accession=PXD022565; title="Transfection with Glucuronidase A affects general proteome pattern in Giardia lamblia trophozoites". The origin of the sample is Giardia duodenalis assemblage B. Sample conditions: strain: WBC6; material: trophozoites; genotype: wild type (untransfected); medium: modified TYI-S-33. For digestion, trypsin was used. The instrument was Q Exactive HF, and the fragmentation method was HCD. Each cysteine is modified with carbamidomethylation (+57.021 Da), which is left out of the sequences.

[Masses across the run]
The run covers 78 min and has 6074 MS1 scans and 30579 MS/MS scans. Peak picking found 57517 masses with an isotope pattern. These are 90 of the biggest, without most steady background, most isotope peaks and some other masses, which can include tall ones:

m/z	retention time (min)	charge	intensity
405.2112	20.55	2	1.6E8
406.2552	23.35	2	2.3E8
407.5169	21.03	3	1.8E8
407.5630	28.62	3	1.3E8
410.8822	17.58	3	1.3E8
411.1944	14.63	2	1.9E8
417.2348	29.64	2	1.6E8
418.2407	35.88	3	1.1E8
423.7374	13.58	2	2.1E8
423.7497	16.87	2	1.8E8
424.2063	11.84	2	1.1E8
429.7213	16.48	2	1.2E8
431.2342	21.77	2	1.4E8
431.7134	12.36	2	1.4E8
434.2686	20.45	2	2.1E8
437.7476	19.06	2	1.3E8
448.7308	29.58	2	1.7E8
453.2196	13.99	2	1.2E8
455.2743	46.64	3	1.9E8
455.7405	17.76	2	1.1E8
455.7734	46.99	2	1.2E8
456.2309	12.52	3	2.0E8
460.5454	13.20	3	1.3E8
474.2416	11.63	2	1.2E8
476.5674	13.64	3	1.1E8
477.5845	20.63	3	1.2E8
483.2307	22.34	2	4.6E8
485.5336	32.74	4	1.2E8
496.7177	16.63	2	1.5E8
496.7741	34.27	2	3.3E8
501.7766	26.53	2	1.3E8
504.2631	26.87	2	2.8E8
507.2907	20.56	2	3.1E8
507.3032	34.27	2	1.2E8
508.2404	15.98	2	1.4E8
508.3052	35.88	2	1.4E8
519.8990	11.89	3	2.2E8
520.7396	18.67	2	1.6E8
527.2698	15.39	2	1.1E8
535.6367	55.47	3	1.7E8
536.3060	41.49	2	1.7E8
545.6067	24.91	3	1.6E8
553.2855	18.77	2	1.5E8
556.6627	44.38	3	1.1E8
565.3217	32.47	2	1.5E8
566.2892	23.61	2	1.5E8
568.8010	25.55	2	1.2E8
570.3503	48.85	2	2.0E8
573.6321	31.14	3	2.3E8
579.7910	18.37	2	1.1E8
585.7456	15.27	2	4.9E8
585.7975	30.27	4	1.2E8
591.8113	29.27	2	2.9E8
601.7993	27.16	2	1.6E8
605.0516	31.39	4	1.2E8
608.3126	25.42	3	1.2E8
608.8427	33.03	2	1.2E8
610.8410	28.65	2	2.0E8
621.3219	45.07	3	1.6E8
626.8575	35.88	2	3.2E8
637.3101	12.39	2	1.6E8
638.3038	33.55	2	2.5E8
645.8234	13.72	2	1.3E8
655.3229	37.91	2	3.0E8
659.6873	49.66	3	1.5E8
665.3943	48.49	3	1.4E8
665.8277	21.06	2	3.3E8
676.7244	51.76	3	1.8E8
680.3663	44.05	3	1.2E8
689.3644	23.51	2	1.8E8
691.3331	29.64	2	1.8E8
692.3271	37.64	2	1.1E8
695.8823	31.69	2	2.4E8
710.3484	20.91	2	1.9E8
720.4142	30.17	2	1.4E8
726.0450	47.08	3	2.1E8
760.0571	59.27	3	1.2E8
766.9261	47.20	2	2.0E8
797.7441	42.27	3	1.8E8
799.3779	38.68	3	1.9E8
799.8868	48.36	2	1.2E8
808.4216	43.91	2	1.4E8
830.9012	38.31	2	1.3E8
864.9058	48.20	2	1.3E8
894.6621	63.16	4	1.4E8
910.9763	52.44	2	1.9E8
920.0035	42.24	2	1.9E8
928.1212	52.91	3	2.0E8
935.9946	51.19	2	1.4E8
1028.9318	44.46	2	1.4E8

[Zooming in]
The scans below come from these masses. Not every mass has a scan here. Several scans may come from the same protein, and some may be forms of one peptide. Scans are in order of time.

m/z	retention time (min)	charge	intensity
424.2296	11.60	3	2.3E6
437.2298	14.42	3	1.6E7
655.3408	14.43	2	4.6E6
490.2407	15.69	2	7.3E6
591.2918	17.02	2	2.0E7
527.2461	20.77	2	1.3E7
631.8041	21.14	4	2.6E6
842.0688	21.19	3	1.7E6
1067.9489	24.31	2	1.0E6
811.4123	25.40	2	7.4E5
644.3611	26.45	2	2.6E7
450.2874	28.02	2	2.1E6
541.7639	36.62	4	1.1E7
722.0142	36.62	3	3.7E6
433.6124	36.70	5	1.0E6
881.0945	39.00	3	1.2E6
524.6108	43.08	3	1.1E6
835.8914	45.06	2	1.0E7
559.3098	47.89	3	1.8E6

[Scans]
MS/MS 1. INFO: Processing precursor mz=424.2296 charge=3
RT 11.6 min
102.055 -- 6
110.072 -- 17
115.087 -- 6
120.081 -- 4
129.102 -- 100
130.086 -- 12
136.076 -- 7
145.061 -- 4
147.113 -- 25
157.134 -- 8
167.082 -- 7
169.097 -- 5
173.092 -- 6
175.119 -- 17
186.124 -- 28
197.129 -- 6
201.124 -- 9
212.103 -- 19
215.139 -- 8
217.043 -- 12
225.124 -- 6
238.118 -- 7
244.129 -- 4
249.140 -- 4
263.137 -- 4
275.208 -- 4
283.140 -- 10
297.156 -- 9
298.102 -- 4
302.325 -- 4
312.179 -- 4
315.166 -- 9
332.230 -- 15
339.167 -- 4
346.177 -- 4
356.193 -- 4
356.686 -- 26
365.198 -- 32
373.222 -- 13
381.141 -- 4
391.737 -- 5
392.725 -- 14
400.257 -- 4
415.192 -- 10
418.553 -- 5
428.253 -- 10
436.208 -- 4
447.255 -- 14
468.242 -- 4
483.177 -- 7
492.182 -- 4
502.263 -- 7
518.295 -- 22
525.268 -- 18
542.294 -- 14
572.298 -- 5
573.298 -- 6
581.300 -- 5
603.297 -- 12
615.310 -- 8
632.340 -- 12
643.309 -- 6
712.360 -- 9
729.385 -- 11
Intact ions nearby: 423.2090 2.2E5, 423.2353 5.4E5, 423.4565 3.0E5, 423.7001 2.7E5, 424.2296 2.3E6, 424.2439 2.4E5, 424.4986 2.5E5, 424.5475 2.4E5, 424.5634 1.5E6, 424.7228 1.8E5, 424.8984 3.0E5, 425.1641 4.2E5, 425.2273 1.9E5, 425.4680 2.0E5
Best hit: GKELNPNADGKK, almost certain
Ion assignments:
102.06: E immonium
129.10: y1-H2O+
130.09: y1-NH3+
147.11: y1+
169.10: b2-NH3+
186.12: b2+
212.10: internal NP
263.14: b5-NH3++
275.21: y2+
283.14: internal PNA
297.16: b3-H2O+
315.17: b3+
332.23: y3+
356.19: y7-H2O++
356.69: y7-NH3++
365.20: y7++
400.26: a4+
418.55: precursor-NH3+++
428.25: b4+
447.26: y4+
518.30: y5+
525.27: b5-NH3+
542.29: b5+
615.31: y6-NH3+
632.34: y6+
712.36: y7-NH3+
729.39: y7+

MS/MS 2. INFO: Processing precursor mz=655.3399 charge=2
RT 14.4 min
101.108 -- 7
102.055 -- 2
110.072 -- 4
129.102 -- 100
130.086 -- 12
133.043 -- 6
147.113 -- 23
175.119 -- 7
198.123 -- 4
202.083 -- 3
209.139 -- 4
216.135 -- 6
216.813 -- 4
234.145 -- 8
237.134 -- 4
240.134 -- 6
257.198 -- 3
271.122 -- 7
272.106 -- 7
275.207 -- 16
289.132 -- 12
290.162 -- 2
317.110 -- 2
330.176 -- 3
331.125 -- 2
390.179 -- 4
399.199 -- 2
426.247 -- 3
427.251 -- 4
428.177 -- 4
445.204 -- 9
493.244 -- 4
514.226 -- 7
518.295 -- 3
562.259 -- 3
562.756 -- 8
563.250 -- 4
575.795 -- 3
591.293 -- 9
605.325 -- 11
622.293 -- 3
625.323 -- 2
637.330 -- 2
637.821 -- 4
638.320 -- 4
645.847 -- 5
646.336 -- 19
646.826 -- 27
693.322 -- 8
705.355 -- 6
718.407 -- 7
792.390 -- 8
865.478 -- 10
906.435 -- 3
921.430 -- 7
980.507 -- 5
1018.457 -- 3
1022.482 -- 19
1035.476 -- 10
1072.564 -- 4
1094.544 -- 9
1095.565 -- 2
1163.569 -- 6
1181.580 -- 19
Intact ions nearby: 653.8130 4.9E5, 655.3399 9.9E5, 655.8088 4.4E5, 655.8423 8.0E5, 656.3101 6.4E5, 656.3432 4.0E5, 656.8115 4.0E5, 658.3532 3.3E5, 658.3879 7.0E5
Best hit: KSNDFLSNEKK, almost certain
Source protein: Uridine phosphorylase/ UPL-1 (QR46_0968, A0A132NY51)
Ion assignments:
101.11: a1+
102.06: E immonium
129.10: y1-H2O+
130.09: y1-NH3+
147.11: y1+
198.12: b2-H2O+
202.08: internal SN
216.14: b2+
257.20: y2-H2O+
275.21: y2+
317.11: internal SND
330.18: b3+
331.13: internal SNE
428.18: b4-NH3+
445.20: b4+
518.30: y4+
591.29: y10++
605.33: y5+
646.34: precursor-H2O++
646.83: precursor-NH3++
705.36: b6+
718.41: y6+
792.39: b7+
865.48: y7+
906.44: b8+
980.51: y8+
1018.46: b9-NH3+
1035.48: b9+
1094.54: y9+
1163.57: b10+
1181.58: y10+
Probably co-isolated: CKTEVAECVSK (2+, m/z 655.81): y2+ 234.15, b2+ 289.13, b3+ 390.18, y4+ 493.24, y6+ 693.32, y8+ 921.43, y9+ 1022.48

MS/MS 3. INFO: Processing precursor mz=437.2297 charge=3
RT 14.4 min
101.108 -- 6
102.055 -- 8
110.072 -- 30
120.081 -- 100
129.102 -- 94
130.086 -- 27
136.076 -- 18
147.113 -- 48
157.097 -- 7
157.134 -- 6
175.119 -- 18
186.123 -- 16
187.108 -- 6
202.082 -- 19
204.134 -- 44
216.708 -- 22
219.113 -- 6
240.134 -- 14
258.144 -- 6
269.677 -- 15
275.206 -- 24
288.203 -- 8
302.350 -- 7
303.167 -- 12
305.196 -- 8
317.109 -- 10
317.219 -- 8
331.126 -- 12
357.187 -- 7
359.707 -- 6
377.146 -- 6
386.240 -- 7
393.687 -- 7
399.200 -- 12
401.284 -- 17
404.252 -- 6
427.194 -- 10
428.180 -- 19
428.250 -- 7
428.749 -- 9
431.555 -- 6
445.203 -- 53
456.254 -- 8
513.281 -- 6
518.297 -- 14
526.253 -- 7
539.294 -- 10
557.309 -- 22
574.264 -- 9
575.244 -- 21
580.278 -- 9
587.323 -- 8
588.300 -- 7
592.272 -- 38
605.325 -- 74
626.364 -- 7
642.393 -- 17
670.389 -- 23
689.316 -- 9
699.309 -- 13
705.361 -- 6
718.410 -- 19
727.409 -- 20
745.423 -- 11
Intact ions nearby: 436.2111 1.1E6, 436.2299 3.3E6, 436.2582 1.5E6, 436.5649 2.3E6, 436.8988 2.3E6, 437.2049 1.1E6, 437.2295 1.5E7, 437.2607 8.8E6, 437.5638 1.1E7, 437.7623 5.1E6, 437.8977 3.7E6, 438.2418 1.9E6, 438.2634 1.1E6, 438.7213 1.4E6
Same neutral mass as scan 2, in a different charge state and at about the same time. Shared peaks include scan 2's b4+, b6+, y1+, y2+, y4+, y5+ and y6+.
Best hit: KSNDFLSNEKK, almost certain
Source protein: Uridine phosphorylase/ UPL-1 (QR46_0968, A0A132NY51)
Ion assignments:
101.11: a1+
102.06: E immonium
120.08: F immonium
129.10: y1-H2O+
130.09: y1-NH3+
147.11: y1+
202.08: internal SN
240.13: internal EK-H2O
258.14: internal EK
275.21: y2+
303.17: y5++
317.11: internal SND
331.13: internal SNE
359.71: y6++
377.15: internal NDF
386.24: y3-H2O+
404.25: y3+
427.19: b4-H2O+
428.18: b4-NH3+
431.56: precursor-NH3+++
445.20: b4+
518.30: y4+
574.26: b5-H2O+
575.24: b5-NH3+
587.32: y5-H2O+
588.30: y5-NH3+
592.27: b5+
605.33: y5+
705.36: b6+
718.41: y6+
Probably co-isolated: RAEVTLGK (2+, m/z 437.26): y2+ 204.13, y3+ 317.22, b3+ 357.19, b4+ 456.25, b6+ 670.39, b7+ 727.41

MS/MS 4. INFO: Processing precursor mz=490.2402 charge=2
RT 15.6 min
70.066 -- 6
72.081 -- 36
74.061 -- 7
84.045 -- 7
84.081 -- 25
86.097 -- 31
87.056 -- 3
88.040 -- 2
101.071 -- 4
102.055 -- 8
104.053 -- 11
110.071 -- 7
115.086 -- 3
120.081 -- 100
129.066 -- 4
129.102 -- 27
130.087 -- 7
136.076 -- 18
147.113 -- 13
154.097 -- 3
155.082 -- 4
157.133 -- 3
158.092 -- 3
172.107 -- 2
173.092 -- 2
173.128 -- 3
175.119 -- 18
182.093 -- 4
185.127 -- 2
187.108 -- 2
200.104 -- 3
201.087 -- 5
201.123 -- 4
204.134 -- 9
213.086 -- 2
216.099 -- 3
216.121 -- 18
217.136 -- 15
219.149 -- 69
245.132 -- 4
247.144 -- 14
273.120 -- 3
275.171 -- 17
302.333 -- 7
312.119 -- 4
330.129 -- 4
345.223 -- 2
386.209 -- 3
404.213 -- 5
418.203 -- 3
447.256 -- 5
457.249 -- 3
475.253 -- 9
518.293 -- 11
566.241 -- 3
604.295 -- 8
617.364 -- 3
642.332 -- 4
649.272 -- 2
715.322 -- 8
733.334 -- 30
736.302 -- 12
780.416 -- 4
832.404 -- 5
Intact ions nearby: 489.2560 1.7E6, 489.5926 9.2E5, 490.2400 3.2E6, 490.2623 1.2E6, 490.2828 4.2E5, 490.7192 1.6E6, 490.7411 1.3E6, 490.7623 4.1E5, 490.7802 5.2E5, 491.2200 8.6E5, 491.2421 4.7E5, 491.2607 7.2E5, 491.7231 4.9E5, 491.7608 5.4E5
Best hit: FVEEAEAGK, almost certain
Ion assignments:
72.08: V immonium
84.05: E-H2O immonium
84.08: K-NH3 immonium
101.07: internal AG-CO
102.06: E immonium
120.08: F immonium
129.07: internal AG
129.10: y1-H2O+
130.09: y1-NH3+
147.11: y1+
173.09: internal EA-CO
187.11: y2-NH3+
201.09: internal EA
204.13: y2+
219.15: a2+
247.14: b2+
275.17: y3+
312.12: internal EEA-H2O
330.13: internal EEA
386.21: y4-H2O+
404.21: y4+
475.25: y5+
604.30: y6+
715.32: y7-H2O+
733.33: y7+
832.40: y8+

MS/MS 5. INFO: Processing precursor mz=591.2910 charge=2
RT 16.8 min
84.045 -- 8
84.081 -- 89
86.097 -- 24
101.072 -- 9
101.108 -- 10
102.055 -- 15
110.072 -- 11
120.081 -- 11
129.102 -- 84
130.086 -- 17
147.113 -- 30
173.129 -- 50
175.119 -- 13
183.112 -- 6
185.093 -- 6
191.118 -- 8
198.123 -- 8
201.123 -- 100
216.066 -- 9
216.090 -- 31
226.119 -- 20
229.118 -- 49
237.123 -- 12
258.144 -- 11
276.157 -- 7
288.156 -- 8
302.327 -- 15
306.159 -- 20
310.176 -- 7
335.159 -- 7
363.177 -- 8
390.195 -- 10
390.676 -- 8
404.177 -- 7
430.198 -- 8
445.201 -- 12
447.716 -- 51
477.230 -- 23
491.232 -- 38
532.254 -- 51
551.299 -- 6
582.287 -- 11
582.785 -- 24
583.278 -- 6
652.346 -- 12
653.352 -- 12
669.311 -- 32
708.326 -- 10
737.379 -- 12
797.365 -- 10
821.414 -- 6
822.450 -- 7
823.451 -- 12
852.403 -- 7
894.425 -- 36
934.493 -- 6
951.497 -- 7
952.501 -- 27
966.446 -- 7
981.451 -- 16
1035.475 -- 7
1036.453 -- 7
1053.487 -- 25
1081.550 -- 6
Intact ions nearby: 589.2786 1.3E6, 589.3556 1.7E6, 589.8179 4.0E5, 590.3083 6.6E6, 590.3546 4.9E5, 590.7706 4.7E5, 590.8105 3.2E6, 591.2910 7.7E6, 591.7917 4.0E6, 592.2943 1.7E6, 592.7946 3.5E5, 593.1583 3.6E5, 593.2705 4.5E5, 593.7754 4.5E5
Relative to scan 2, the neutral mass is about 128.10 Da lighter. Recurring here: that scan's b4+, b9+ and y1+. Moved by the same mass: scan 2's y4+ to 390.20 (y3+ here), y5+ to 477.23 (y4+ here), y7+ to 737.38 (y6+ here), y8+ to 852.40 (y7+ here), y9+ to 966.45 (y8+ here).
Best hit: KSNDFLSNEK, almost certain
Source protein: Uridine phosphorylase/ UPL-1 (QR46_0968, A0A132NY51)
Ion assignments:
84.05: E-H2O immonium
84.08: K-NH3 immonium
86.10: L/I immonium
101.11: a1+
102.06: E immonium
120.08: F immonium
129.10: y1-H2O+
130.09: y1-NH3+
147.11: y1+
198.12: b2-H2O+
258.14: y2-H2O+
276.16: y2+
390.20: y3+
445.20: b4+
477.23: y4+
582.29: precursor-H2O++
582.79: precursor-NH3++
737.38: y6+
852.40: y7+
966.45: y8+
1035.48: b9+
1036.45: y9-NH3+
1053.49: y9+
Probably co-isolated: SLSPQHPEMR (2+, m/z 591.29): y1+ 175.12, b2+ 201.12, b3+ 288.16, y2+ 306.16, y4+ 532.25, y5+ 669.31, y6+ 797.37, y7+ 894.43, y8+ 981.45

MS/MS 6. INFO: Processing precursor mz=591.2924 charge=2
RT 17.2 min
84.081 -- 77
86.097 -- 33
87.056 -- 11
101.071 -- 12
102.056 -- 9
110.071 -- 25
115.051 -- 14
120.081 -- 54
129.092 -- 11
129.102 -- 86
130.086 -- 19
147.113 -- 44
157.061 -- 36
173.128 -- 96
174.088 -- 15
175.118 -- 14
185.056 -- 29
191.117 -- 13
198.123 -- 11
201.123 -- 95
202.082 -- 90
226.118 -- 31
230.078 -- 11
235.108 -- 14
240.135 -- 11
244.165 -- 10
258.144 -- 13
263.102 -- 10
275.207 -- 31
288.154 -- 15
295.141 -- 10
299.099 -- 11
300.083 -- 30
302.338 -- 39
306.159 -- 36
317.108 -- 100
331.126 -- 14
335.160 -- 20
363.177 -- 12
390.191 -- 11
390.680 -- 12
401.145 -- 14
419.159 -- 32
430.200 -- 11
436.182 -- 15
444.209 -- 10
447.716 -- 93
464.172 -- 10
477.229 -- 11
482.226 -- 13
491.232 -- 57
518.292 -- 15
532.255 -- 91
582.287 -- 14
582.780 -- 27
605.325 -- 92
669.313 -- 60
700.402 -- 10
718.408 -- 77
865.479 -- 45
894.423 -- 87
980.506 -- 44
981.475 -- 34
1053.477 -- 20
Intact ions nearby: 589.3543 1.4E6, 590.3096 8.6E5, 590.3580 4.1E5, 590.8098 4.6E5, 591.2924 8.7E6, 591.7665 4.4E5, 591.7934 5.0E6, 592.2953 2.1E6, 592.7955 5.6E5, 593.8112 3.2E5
Compared with scan 2, the neutral mass is about 128.09 Da lighter. Recurring here: scan 2's y1+, y2+, y4+, y5+, y6+, y7+ and y8+. Shifted by that mass: that scan's b3+ to 202.08 (b2+ here), b4+ to 317.11 (b3+ here).
Best hit: SNDFLSNEKK, almost certain
Source protein: Uridine phosphorylase/ UPL-1 (QR46_0968, A0A132NY51)
Ion assignments:
84.08: K-NH3 immonium
86.10: L/I immonium
87.06: N immonium
102.06: E immonium
120.08: F immonium
129.10: y1-H2O+
130.09: y1-NH3+
147.11: y1+
174.09: a2+
185.06: b2-NH3+
202.08: b2+
275.21: y2+
299.10: b3-H2O+
300.08: b3-NH3+
317.11: b3+
331.13: internal SNE
436.18: a4+
444.21: internal LSNE
464.17: b4+
518.29: y4+
582.29: precursor-H2O++
582.78: precursor-NH3++
605.33: y5+
700.40: y6-H2O+
718.41: y6+
865.48: y7+
980.51: y8+

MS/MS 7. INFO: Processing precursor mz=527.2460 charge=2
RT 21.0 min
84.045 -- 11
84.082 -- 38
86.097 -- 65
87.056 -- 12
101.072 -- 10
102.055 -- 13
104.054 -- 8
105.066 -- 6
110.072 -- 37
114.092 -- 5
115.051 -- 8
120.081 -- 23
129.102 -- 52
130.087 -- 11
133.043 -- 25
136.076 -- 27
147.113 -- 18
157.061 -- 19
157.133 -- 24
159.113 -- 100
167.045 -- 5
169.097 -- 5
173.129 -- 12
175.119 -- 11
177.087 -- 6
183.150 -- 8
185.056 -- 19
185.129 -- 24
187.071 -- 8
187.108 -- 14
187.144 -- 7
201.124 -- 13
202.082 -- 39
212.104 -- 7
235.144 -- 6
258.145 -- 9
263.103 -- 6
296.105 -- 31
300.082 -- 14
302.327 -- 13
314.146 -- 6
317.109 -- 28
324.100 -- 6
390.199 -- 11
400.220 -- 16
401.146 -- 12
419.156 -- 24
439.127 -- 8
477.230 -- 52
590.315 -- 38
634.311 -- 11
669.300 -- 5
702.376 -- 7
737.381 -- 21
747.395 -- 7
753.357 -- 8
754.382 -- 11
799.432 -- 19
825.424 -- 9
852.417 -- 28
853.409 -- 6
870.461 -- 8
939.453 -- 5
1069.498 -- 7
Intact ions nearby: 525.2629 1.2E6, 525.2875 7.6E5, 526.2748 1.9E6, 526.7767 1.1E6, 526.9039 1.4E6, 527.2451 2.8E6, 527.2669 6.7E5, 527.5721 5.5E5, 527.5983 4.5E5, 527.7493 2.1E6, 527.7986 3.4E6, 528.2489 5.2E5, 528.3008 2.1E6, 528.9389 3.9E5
Relative to scan 5, this peptide measures about 128.09 Da lighter. Recurring here: that scan's y1+, y3+, y4+, y6+ and y7+. Moved by the same mass: scan 5's b4+ to 317.11 (b3+ here).
Best hit: SNDFLSNEK, almost certain
Source protein: Uridine phosphorylase/ UPL-1 (QR46_0968, A0A132NY51)
Ion assignments:
84.05: E-H2O immonium
84.08: K-NH3 immonium
86.10: L/I immonium
87.06: N immonium
102.06: E immonium
120.08: F immonium
129.10: y1-H2O+
130.09: y1-NH3+
147.11: y1+
185.06: b2-NH3+
202.08: b2+
258.15: y2-H2O+
300.08: b3-NH3+
317.11: b3+
390.20: y3+
477.23: y4+
590.32: y5+
737.38: y6+
852.42: y7+

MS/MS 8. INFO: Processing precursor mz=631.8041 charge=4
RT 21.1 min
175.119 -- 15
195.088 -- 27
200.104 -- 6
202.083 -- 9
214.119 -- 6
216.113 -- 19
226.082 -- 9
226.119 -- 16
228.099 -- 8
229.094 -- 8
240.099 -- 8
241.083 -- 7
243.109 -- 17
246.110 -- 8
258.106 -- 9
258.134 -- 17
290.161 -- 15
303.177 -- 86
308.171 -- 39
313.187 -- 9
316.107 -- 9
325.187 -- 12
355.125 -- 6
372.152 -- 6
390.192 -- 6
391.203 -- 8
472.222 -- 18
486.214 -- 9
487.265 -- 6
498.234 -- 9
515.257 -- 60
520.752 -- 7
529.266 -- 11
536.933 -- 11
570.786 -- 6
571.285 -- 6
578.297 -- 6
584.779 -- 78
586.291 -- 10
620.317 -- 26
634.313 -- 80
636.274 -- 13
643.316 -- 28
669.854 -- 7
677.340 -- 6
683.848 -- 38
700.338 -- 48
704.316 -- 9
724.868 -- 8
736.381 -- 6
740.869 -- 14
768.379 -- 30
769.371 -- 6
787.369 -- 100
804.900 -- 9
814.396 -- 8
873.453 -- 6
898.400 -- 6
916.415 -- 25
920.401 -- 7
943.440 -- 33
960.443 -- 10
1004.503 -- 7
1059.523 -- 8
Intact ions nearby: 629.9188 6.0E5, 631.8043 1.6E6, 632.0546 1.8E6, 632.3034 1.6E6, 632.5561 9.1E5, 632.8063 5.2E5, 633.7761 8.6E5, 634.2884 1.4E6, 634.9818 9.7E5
Best hit: HGIPNASHEPQVVNQESGGAPDQR, almost certain
Ion assignments:
175.12: y1+
195.09: b2+
202.08: internal SGG
214.12: internal VN
226.12: internal PQ
240.10: internal QE-H2O
243.11: internal NQ
258.11: internal QE
258.13: y4++
290.16: b3-H2O+
303.18: y2+
308.17: b3+
313.19: internal VVN
325.19: internal IPN
372.15: internal NQE
390.19: b11+++
472.22: b9++
498.23: y4-NH3+
515.26: y4+
520.75: b10++
536.93: b15+++
584.78: b11++
586.29: y5+
634.31: b12++
636.27: internal PNASHE
643.32: y6+
677.34: b7+
683.85: b13++
700.34: y7+
740.87: b14++
787.37: y8+
804.90: b15++
814.40: b8+
898.40: y9-H2O+
916.42: y9+
943.44: b9+

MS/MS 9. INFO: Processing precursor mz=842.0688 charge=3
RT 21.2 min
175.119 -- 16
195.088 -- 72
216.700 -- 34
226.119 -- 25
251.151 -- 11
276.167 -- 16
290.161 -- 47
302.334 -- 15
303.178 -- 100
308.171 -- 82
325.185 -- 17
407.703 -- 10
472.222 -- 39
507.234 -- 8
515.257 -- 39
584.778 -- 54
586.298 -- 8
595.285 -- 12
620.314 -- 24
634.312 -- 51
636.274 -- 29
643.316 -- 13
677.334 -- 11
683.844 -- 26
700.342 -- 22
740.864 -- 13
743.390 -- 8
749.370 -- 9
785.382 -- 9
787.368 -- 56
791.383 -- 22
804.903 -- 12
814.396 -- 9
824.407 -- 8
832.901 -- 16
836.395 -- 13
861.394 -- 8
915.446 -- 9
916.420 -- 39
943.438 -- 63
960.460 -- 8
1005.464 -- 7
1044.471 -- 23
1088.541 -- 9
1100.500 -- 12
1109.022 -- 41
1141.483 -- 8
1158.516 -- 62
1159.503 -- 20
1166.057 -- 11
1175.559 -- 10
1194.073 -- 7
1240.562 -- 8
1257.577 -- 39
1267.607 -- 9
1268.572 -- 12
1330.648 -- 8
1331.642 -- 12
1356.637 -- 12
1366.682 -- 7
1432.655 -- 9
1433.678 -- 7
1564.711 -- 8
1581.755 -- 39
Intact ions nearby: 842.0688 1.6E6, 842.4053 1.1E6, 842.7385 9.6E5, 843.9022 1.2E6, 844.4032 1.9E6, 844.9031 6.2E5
The same neutral mass as scan 8, in a different charge state and at about the same time. Recurring here: scan 8's y1+, y2+, y4+, y5+, y6+, y7+, y8+ and y9+.
Best hit: HGIPNASHEPQVVNQESGGAPDQR, almost certain
Ion assignments:
175.12: y1+
195.09: b2+
226.12: internal PQ
290.16: b3-H2O+
303.18: y2+
308.17: b3+
325.19: internal IPN
407.70: b8++
472.22: b9++
507.23: internal PNASH
515.26: y4+
584.78: b11++
586.30: y5+
634.31: b12++
636.27: internal PNASHE
643.32: y6+
677.33: b7+
683.84: b13++
700.34: y7+
740.86: b14++
787.37: y8+
791.38: y15++
804.90: b15++
814.40: b8+
836.40: precursor-NH3+++
915.45: a9+
916.42: y9+
943.44: b9+
1005.46: b20++
1044.47: y10+
1100.50: y21-NH3++
1109.02: y21++
1141.48: y11-NH3+
1158.52: y11+
1175.56: b23++
1194.07: y23++
1240.56: y12-NH3+
1257.58: y12+
1267.61: b12+
1356.64: y13+
1366.68: b13+
1564.71: y15-NH3+
1581.76: y15+

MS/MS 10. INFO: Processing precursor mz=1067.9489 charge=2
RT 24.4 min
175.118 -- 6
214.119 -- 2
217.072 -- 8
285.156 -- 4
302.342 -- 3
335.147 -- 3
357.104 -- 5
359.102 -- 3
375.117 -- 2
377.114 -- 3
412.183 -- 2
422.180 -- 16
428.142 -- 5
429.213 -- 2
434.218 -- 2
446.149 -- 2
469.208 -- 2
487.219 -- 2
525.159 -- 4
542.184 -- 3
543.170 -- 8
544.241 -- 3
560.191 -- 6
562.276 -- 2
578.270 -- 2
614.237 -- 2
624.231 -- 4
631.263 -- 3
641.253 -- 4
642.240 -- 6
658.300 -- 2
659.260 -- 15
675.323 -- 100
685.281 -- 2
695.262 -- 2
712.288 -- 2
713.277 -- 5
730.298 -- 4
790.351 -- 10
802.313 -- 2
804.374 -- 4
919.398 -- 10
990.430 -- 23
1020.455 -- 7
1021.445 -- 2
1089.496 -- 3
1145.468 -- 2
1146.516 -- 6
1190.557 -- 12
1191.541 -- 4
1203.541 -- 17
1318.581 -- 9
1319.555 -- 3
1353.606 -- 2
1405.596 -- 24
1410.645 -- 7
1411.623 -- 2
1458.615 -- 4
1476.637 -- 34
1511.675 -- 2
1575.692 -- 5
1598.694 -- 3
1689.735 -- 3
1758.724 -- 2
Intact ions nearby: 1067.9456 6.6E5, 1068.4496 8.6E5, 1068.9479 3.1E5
Best hit: DDGSANVASDGGVAEDPGVSCR, almost certain
Ion assignments:
175.12: y1+
214.12: internal NV
285.16: internal ANV
335.15: y2+
357.10: b4-H2O+
375.12: b4+
422.18: y3+
428.14: b5-H2O+
446.15: b5+
542.18: b6-H2O+
543.17: b6-NH3+
560.19: b6+
578.27: y5+
631.26: a7+
641.25: b7-H2O+
642.24: b7-NH3+
658.30: y6-NH3+
659.26: b7+
675.32: y6+
712.29: b8-H2O+
713.28: b8-NH3+
730.30: b8+
790.35: y7+
919.40: y8+
990.43: y9+
1089.50: y10+
1145.47: b13+
1146.52: y11+
1203.54: y12+
1405.60: y14+
1458.62: y15-H2O+
1476.64: y15+
1575.69: y16+
1689.74: y17+

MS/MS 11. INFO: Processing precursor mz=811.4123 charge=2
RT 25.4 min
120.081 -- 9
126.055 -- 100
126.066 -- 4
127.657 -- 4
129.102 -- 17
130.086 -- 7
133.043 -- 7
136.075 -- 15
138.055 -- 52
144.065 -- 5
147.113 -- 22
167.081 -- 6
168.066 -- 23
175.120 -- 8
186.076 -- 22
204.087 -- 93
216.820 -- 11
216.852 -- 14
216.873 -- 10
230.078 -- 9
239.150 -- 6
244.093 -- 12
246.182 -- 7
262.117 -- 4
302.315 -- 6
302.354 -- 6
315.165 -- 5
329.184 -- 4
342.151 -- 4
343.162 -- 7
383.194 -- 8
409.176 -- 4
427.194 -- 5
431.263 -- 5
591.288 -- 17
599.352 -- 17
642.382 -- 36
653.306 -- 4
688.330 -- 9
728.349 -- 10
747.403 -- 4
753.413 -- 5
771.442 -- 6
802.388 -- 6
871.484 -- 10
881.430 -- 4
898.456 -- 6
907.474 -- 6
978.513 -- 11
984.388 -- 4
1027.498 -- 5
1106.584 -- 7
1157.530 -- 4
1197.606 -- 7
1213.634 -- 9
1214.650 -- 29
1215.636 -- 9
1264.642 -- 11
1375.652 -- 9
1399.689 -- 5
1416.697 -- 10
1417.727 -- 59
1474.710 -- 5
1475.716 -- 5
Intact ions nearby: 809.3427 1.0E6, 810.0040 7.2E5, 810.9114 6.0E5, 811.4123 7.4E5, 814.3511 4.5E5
Best hit: VRPSLTEDEYNAVK picked at isotope +1, more likely than not
Ion assignments:
129.10: y1-H2O+
130.09: y1-NH3+
136.08: Y immonium
147.11: y1+
239.15: b2-NH3+
246.18: y2+
431.26: y4+
591.29: y10++
688.33: b12++
881.43: b8-NH3+
898.46: b8+
1027.50: b9+
1375.65: b12+
1474.71: b13+
1475.72: b13+ isotope

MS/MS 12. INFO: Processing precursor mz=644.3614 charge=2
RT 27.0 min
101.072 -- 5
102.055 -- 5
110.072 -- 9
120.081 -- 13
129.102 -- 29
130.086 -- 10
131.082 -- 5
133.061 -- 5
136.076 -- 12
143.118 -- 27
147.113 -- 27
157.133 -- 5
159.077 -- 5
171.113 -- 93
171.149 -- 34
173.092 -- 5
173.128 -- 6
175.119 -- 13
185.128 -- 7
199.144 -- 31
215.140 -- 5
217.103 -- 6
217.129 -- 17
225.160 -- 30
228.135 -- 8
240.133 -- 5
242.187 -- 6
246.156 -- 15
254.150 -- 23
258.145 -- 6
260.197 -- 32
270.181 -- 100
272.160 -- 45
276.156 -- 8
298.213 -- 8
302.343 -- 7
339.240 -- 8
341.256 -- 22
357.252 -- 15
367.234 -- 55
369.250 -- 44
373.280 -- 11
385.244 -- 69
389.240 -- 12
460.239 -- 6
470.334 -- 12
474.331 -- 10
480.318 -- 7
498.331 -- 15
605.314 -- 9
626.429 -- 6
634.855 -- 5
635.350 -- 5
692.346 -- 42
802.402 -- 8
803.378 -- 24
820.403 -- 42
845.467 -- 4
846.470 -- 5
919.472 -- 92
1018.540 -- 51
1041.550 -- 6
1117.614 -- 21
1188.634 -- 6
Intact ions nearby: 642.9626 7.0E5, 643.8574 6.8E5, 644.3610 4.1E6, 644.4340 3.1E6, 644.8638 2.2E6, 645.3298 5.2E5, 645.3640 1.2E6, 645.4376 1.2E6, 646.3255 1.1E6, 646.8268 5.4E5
Best hit: VAVVVQSSEIEK, almost certain
Ion assignments:
101.07: Q immonium
102.06: E immonium
129.10: y1-H2O+
130.09: y1-NH3+
143.12: a2+
147.11: y1+
171.11: b2+
171.15: internal VV-CO
199.14: internal VV
228.14: internal VQ
242.19: a3+
258.15: y2-H2O+
270.18: b3+
276.16: y2+
298.21: internal VVV
341.26: a4+
369.25: b4+
389.24: y3+
460.24: y8++
605.31: y5+
635.35: precursor-H2O++
692.35: y6+
802.40: y7-H2O+
803.38: y7-NH3+
820.40: y7+
919.47: y8+
1018.54: y9+
1117.61: y10+

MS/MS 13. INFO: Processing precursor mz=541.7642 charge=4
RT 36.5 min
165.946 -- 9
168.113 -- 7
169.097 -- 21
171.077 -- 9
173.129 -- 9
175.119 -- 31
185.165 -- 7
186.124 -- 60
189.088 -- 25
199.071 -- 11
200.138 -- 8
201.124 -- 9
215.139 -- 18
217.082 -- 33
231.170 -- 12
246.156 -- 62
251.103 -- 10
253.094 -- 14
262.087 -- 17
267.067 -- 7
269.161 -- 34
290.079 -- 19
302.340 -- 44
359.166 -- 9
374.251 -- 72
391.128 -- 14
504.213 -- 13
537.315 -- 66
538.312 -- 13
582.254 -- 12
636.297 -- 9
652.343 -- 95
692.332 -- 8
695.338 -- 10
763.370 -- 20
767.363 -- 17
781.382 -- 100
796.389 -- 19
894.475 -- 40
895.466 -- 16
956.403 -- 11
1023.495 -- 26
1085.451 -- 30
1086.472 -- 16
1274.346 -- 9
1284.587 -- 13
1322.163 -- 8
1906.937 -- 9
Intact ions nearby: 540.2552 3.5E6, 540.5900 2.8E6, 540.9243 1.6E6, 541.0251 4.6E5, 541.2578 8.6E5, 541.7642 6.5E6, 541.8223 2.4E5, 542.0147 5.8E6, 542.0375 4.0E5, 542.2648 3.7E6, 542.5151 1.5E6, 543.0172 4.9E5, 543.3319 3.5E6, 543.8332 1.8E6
Best hit: GKSELDHLTCELEDYKAR, almost certain
Ion assignments:
168.11: b2-H2O+
169.10: b2-NH3+
175.12: y1+
186.12: b2+
189.09: internal SE-CO
199.07: internal SE-H2O
200.14: internal KA
215.14: internal LT
217.08: internal SE
246.16: y2+
253.09: internal DH
262.09: internal TC
269.16: y4++
290.08: internal CE
374.25: y3+
391.13: internal TCE
504.21: internal LTCE
537.32: y4+
652.34: y5+
692.33: b12++
763.37: y6-H2O+
767.36: b7+
781.38: y6+
894.48: y7+
1284.59: y10+

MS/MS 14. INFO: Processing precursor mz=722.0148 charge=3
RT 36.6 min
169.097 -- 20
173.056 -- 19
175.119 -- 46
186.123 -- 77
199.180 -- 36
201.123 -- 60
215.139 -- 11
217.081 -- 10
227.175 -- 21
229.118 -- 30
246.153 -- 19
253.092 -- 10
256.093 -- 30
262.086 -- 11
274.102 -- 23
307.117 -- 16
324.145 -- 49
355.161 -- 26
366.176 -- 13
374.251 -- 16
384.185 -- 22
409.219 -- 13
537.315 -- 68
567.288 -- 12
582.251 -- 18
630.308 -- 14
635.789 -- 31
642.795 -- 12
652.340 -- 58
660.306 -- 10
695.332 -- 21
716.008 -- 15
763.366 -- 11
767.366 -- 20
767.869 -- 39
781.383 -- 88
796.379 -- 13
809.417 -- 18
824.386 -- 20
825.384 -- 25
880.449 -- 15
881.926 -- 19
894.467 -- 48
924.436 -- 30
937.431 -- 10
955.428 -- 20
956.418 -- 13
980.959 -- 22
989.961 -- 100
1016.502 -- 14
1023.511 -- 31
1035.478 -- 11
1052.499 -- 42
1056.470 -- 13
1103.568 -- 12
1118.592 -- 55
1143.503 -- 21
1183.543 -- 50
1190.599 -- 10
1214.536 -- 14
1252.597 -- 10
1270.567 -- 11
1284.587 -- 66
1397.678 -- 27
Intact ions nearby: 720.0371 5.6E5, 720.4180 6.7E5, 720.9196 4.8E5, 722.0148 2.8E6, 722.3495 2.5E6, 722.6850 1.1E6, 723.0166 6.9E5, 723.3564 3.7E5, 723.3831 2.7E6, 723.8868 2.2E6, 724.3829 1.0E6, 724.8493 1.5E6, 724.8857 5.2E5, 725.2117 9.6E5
The same neutral mass as scan 13, at another charge and at about the same time. Recurring here: that scan's y1+, y2+, y3+, y4+, y5+, y6+, y7+ and y10+.
Best hit: GKSELDHLTCELEDYKAR, almost certain
Ion assignments:
169.10: b2-NH3+
175.12: y1+
186.12: b2+
201.12: internal LD-CO
215.14: internal LT
217.08: internal SE
229.12: internal LD
246.15: y2+
253.09: internal DH
262.09: internal TC
366.18: internal LDH
374.25: y3+
384.19: b7++
537.32: y4+
630.31: b6+
635.79: b11++
642.80: y10++
652.34: y5+
660.31: y16+++
716.01: precursor-H2O+++
763.37: y6-H2O+
767.37: b7+
767.87: y12++
781.38: y6+
825.38: y13++
880.45: b8+
881.93: y14++
894.47: y7+
980.96: y16-H2O++
989.96: y16++
1023.51: y8+
1183.54: y9+
1270.57: b11+
1284.59: y10+
1397.68: y11+

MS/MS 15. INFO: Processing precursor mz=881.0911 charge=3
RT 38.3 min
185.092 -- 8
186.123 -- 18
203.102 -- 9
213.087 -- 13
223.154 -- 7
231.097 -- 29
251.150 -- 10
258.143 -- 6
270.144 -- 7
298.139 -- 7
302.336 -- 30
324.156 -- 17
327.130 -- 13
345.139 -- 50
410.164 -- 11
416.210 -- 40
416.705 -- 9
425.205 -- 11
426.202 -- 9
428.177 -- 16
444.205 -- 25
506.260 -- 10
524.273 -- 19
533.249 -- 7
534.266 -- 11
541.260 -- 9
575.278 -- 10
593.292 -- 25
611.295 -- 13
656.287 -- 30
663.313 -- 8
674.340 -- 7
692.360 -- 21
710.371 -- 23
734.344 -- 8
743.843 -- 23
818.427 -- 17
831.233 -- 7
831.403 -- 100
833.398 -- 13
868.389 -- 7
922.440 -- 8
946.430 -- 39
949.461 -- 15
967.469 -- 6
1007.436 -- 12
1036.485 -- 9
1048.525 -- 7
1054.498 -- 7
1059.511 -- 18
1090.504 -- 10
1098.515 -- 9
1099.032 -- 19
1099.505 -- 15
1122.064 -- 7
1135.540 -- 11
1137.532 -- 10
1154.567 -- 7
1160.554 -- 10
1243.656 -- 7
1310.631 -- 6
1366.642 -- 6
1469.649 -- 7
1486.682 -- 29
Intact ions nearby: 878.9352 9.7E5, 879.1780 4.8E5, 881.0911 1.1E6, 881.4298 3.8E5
Best hit: TENVPPETVSVPDNTLDPAECVQK picked at isotope +2, almost certain
Ion assignments:
203.10: a2+
213.09: b2-H2O+
231.10: b2+
258.14: y2-NH3+
298.14: internal PAE
324.16: internal PPE
327.13: b3-H2O+
345.14: b3+
416.21: y7++
425.21: internal PPET
426.20: b4-H2O+
428.18: internal PDNT
444.21: b4+
524.27: internal PPETV
534.27: y4+
541.26: b5+
656.29: internal PDNTLD
663.31: y5+
734.34: y6+
743.84: y13++
831.40: y7+
868.39: b8+
946.43: y8+
949.46: b9-H2O+
967.47: b9+
1036.49: b10-H2O+
1054.50: b10+
1059.51: y9+
1098.52: y20++
1160.55: y10+
1469.65: y13-NH3+
1486.68: y13+

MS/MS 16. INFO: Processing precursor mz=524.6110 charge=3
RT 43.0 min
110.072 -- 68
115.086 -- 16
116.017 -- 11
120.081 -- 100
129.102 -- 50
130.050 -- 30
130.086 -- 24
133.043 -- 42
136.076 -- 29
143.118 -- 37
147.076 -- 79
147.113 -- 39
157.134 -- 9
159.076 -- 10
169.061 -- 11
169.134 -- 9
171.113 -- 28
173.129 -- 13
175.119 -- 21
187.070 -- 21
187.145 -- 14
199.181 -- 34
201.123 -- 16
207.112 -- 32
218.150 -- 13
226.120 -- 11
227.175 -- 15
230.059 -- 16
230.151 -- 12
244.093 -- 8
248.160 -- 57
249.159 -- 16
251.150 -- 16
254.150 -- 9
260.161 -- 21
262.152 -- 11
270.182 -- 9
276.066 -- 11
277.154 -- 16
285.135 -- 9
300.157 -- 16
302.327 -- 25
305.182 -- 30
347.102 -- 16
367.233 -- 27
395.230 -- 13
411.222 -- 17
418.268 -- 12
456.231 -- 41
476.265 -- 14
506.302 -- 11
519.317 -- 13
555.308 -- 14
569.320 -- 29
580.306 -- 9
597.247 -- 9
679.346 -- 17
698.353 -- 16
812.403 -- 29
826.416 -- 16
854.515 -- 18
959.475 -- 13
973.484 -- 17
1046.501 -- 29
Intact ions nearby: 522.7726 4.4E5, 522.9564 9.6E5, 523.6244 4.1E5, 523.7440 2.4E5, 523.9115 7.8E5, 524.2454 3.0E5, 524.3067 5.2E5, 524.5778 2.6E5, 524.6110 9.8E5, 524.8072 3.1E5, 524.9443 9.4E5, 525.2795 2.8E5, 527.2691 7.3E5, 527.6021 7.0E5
Best hit: EGLIISFNELGHSR, almost certain
Ion assignments:
110.07: H immonium
120.08: F immonium
159.08: a2+
169.06: b2-H2O+
175.12: y1+
187.07: b2+
262.15: y2+
300.16: b3+
395.23: b4-H2O+
456.23: y4+
569.32: y5+
580.31: y10++
698.35: y6+
812.40: y7+
959.48: y8+
1046.50: y9+
Probably co-isolated: CDALHFFCTISAK (3+, m/z 523.91): y1+ 147.11, y2+ 218.15, b2+ 276.07, y3+ 305.18, b3+ 347.10, y4+ 418.27, y5+ 519.32, b5+ 597.25, y6+ 679.35, y7+ 826.42, y8+ 973.48

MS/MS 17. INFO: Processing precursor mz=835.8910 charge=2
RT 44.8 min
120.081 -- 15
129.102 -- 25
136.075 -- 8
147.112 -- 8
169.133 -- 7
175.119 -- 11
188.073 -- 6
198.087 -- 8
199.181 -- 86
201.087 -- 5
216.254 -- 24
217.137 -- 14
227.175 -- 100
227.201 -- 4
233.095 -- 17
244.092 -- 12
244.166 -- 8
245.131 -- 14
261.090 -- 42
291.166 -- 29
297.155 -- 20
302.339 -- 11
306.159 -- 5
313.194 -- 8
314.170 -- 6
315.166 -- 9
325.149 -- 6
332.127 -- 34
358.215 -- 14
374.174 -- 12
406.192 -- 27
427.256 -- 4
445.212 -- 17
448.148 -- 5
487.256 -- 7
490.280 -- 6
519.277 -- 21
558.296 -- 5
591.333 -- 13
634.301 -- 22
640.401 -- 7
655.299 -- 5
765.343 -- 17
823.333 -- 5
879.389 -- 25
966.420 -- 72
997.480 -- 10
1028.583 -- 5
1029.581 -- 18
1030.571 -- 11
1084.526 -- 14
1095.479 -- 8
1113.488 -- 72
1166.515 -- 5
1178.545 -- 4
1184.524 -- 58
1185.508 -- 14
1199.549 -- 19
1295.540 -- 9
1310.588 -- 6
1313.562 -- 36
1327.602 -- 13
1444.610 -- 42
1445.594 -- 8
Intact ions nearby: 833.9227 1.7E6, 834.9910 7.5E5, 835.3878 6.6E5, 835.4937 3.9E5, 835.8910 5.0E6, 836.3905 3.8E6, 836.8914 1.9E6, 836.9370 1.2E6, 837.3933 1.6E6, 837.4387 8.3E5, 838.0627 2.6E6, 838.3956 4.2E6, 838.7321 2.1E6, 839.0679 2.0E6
Best hit: ILMEAFSNMDIDGSK, almost certain
Ion assignments:
120.08: F immonium
129.10: y1-H2O+
147.11: y1+
199.18: a2+
201.09: internal EA
217.14: internal LM-CO
227.18: b2+
233.10: internal ME-CO
245.13: internal LM
261.09: internal ME
291.17: y3+
332.13: internal MEA
358.22: b3+
374.17: y7-H2O++
406.19: y4+
445.21: internal LMEA
448.15: internal SNMD
487.26: b4+
519.28: y5+
558.30: b5+
634.30: y6+
765.34: y7+
879.39: y8+
966.42: y9+
1095.48: y10-H2O+
1113.49: y10+
1166.52: y11-H2O+
1184.52: y11+
1313.56: y12+
1444.61: y13+

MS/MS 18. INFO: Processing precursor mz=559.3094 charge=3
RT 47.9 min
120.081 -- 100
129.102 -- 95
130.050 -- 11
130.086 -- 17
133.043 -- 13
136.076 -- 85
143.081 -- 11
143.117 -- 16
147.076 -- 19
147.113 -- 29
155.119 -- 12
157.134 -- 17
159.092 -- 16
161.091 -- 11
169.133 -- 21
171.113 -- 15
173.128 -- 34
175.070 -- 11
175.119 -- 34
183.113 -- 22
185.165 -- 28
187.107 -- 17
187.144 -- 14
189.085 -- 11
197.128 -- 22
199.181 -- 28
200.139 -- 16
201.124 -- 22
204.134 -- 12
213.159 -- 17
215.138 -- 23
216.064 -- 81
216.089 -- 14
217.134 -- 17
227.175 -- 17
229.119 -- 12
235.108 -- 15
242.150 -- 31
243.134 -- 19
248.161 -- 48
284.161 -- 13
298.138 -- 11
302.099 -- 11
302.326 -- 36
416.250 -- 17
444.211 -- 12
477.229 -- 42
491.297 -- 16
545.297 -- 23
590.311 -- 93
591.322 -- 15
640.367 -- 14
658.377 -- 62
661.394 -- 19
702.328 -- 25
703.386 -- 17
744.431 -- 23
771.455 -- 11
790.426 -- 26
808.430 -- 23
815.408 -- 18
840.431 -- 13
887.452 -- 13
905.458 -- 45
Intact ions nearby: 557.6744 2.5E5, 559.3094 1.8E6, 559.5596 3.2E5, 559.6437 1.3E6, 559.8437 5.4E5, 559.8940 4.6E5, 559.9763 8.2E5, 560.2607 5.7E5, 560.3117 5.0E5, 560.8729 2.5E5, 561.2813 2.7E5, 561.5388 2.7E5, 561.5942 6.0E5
Best hit: SSKLELIDSILNDTK, almost certain
Ion assignments:
129.10: y1-H2O+
130.09: y1-NH3+
143.08: b3-H2O++
147.08: a2+
147.11: y1+
175.07: b2+
248.16: y2+
416.25: b4+
444.21: internal LNDT
477.23: y4+
545.30: b5+
590.31: y5+
640.37: b6-H2O+
658.38: b6+
703.39: y6+
771.46: b7+
790.43: y7+
887.45: y8-H2O+
905.46: y8+

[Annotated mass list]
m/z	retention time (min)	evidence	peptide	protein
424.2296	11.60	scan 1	GKELNPNADGKK	-
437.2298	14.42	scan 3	KSNDFLSNEKK	Uridine phosphorylase/ UPL-1 (A0A132NY51)
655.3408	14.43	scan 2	KSNDFLSNEKK	Uridine phosphorylase/ UPL-1 (A0A132NY51)
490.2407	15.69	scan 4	FVEEAEAGK	-
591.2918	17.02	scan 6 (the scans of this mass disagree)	SNDFLSNEKK	Uridine phosphorylase/ UPL-1 (A0A132NY51)
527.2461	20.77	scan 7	SNDFLSNEK	Uridine phosphorylase/ UPL-1 (A0A132NY51)
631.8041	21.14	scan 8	HGIPNASHEPQVVNQESGGAPDQR	-
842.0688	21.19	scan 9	HGIPNASHEPQVVNQESGGAPDQR	-
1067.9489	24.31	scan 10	DDGSANVASDGGVAEDPGVSCR	-
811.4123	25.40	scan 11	VRPSLTEDEYNAVK picked at isotope +1 (uncertain)	-
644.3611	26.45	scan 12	VAVVVQSSEIEK	-
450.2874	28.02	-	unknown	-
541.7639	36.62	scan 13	GKSELDHLTCELEDYKAR	-
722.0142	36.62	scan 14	GKSELDHLTCELEDYKAR	-
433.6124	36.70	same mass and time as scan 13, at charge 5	GKSELDHLTCELEDYKAR	-
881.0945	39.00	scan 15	TENVPPETVSVPDNTLDPAECVQK picked at isotope +2	-
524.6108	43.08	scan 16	EGLIISFNELGHSR	-
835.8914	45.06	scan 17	ILMEAFSNMDIDGSK	-
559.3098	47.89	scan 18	SSKLELIDSILNDTK	-

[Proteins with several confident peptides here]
- Scans 2, 3, 5, 6 and 7: 4 peptides of Uridine phosphorylase/ UPL-1 (QR46_0968, A0A132NY51). These scans cover residues 258-268 of its 318 residues.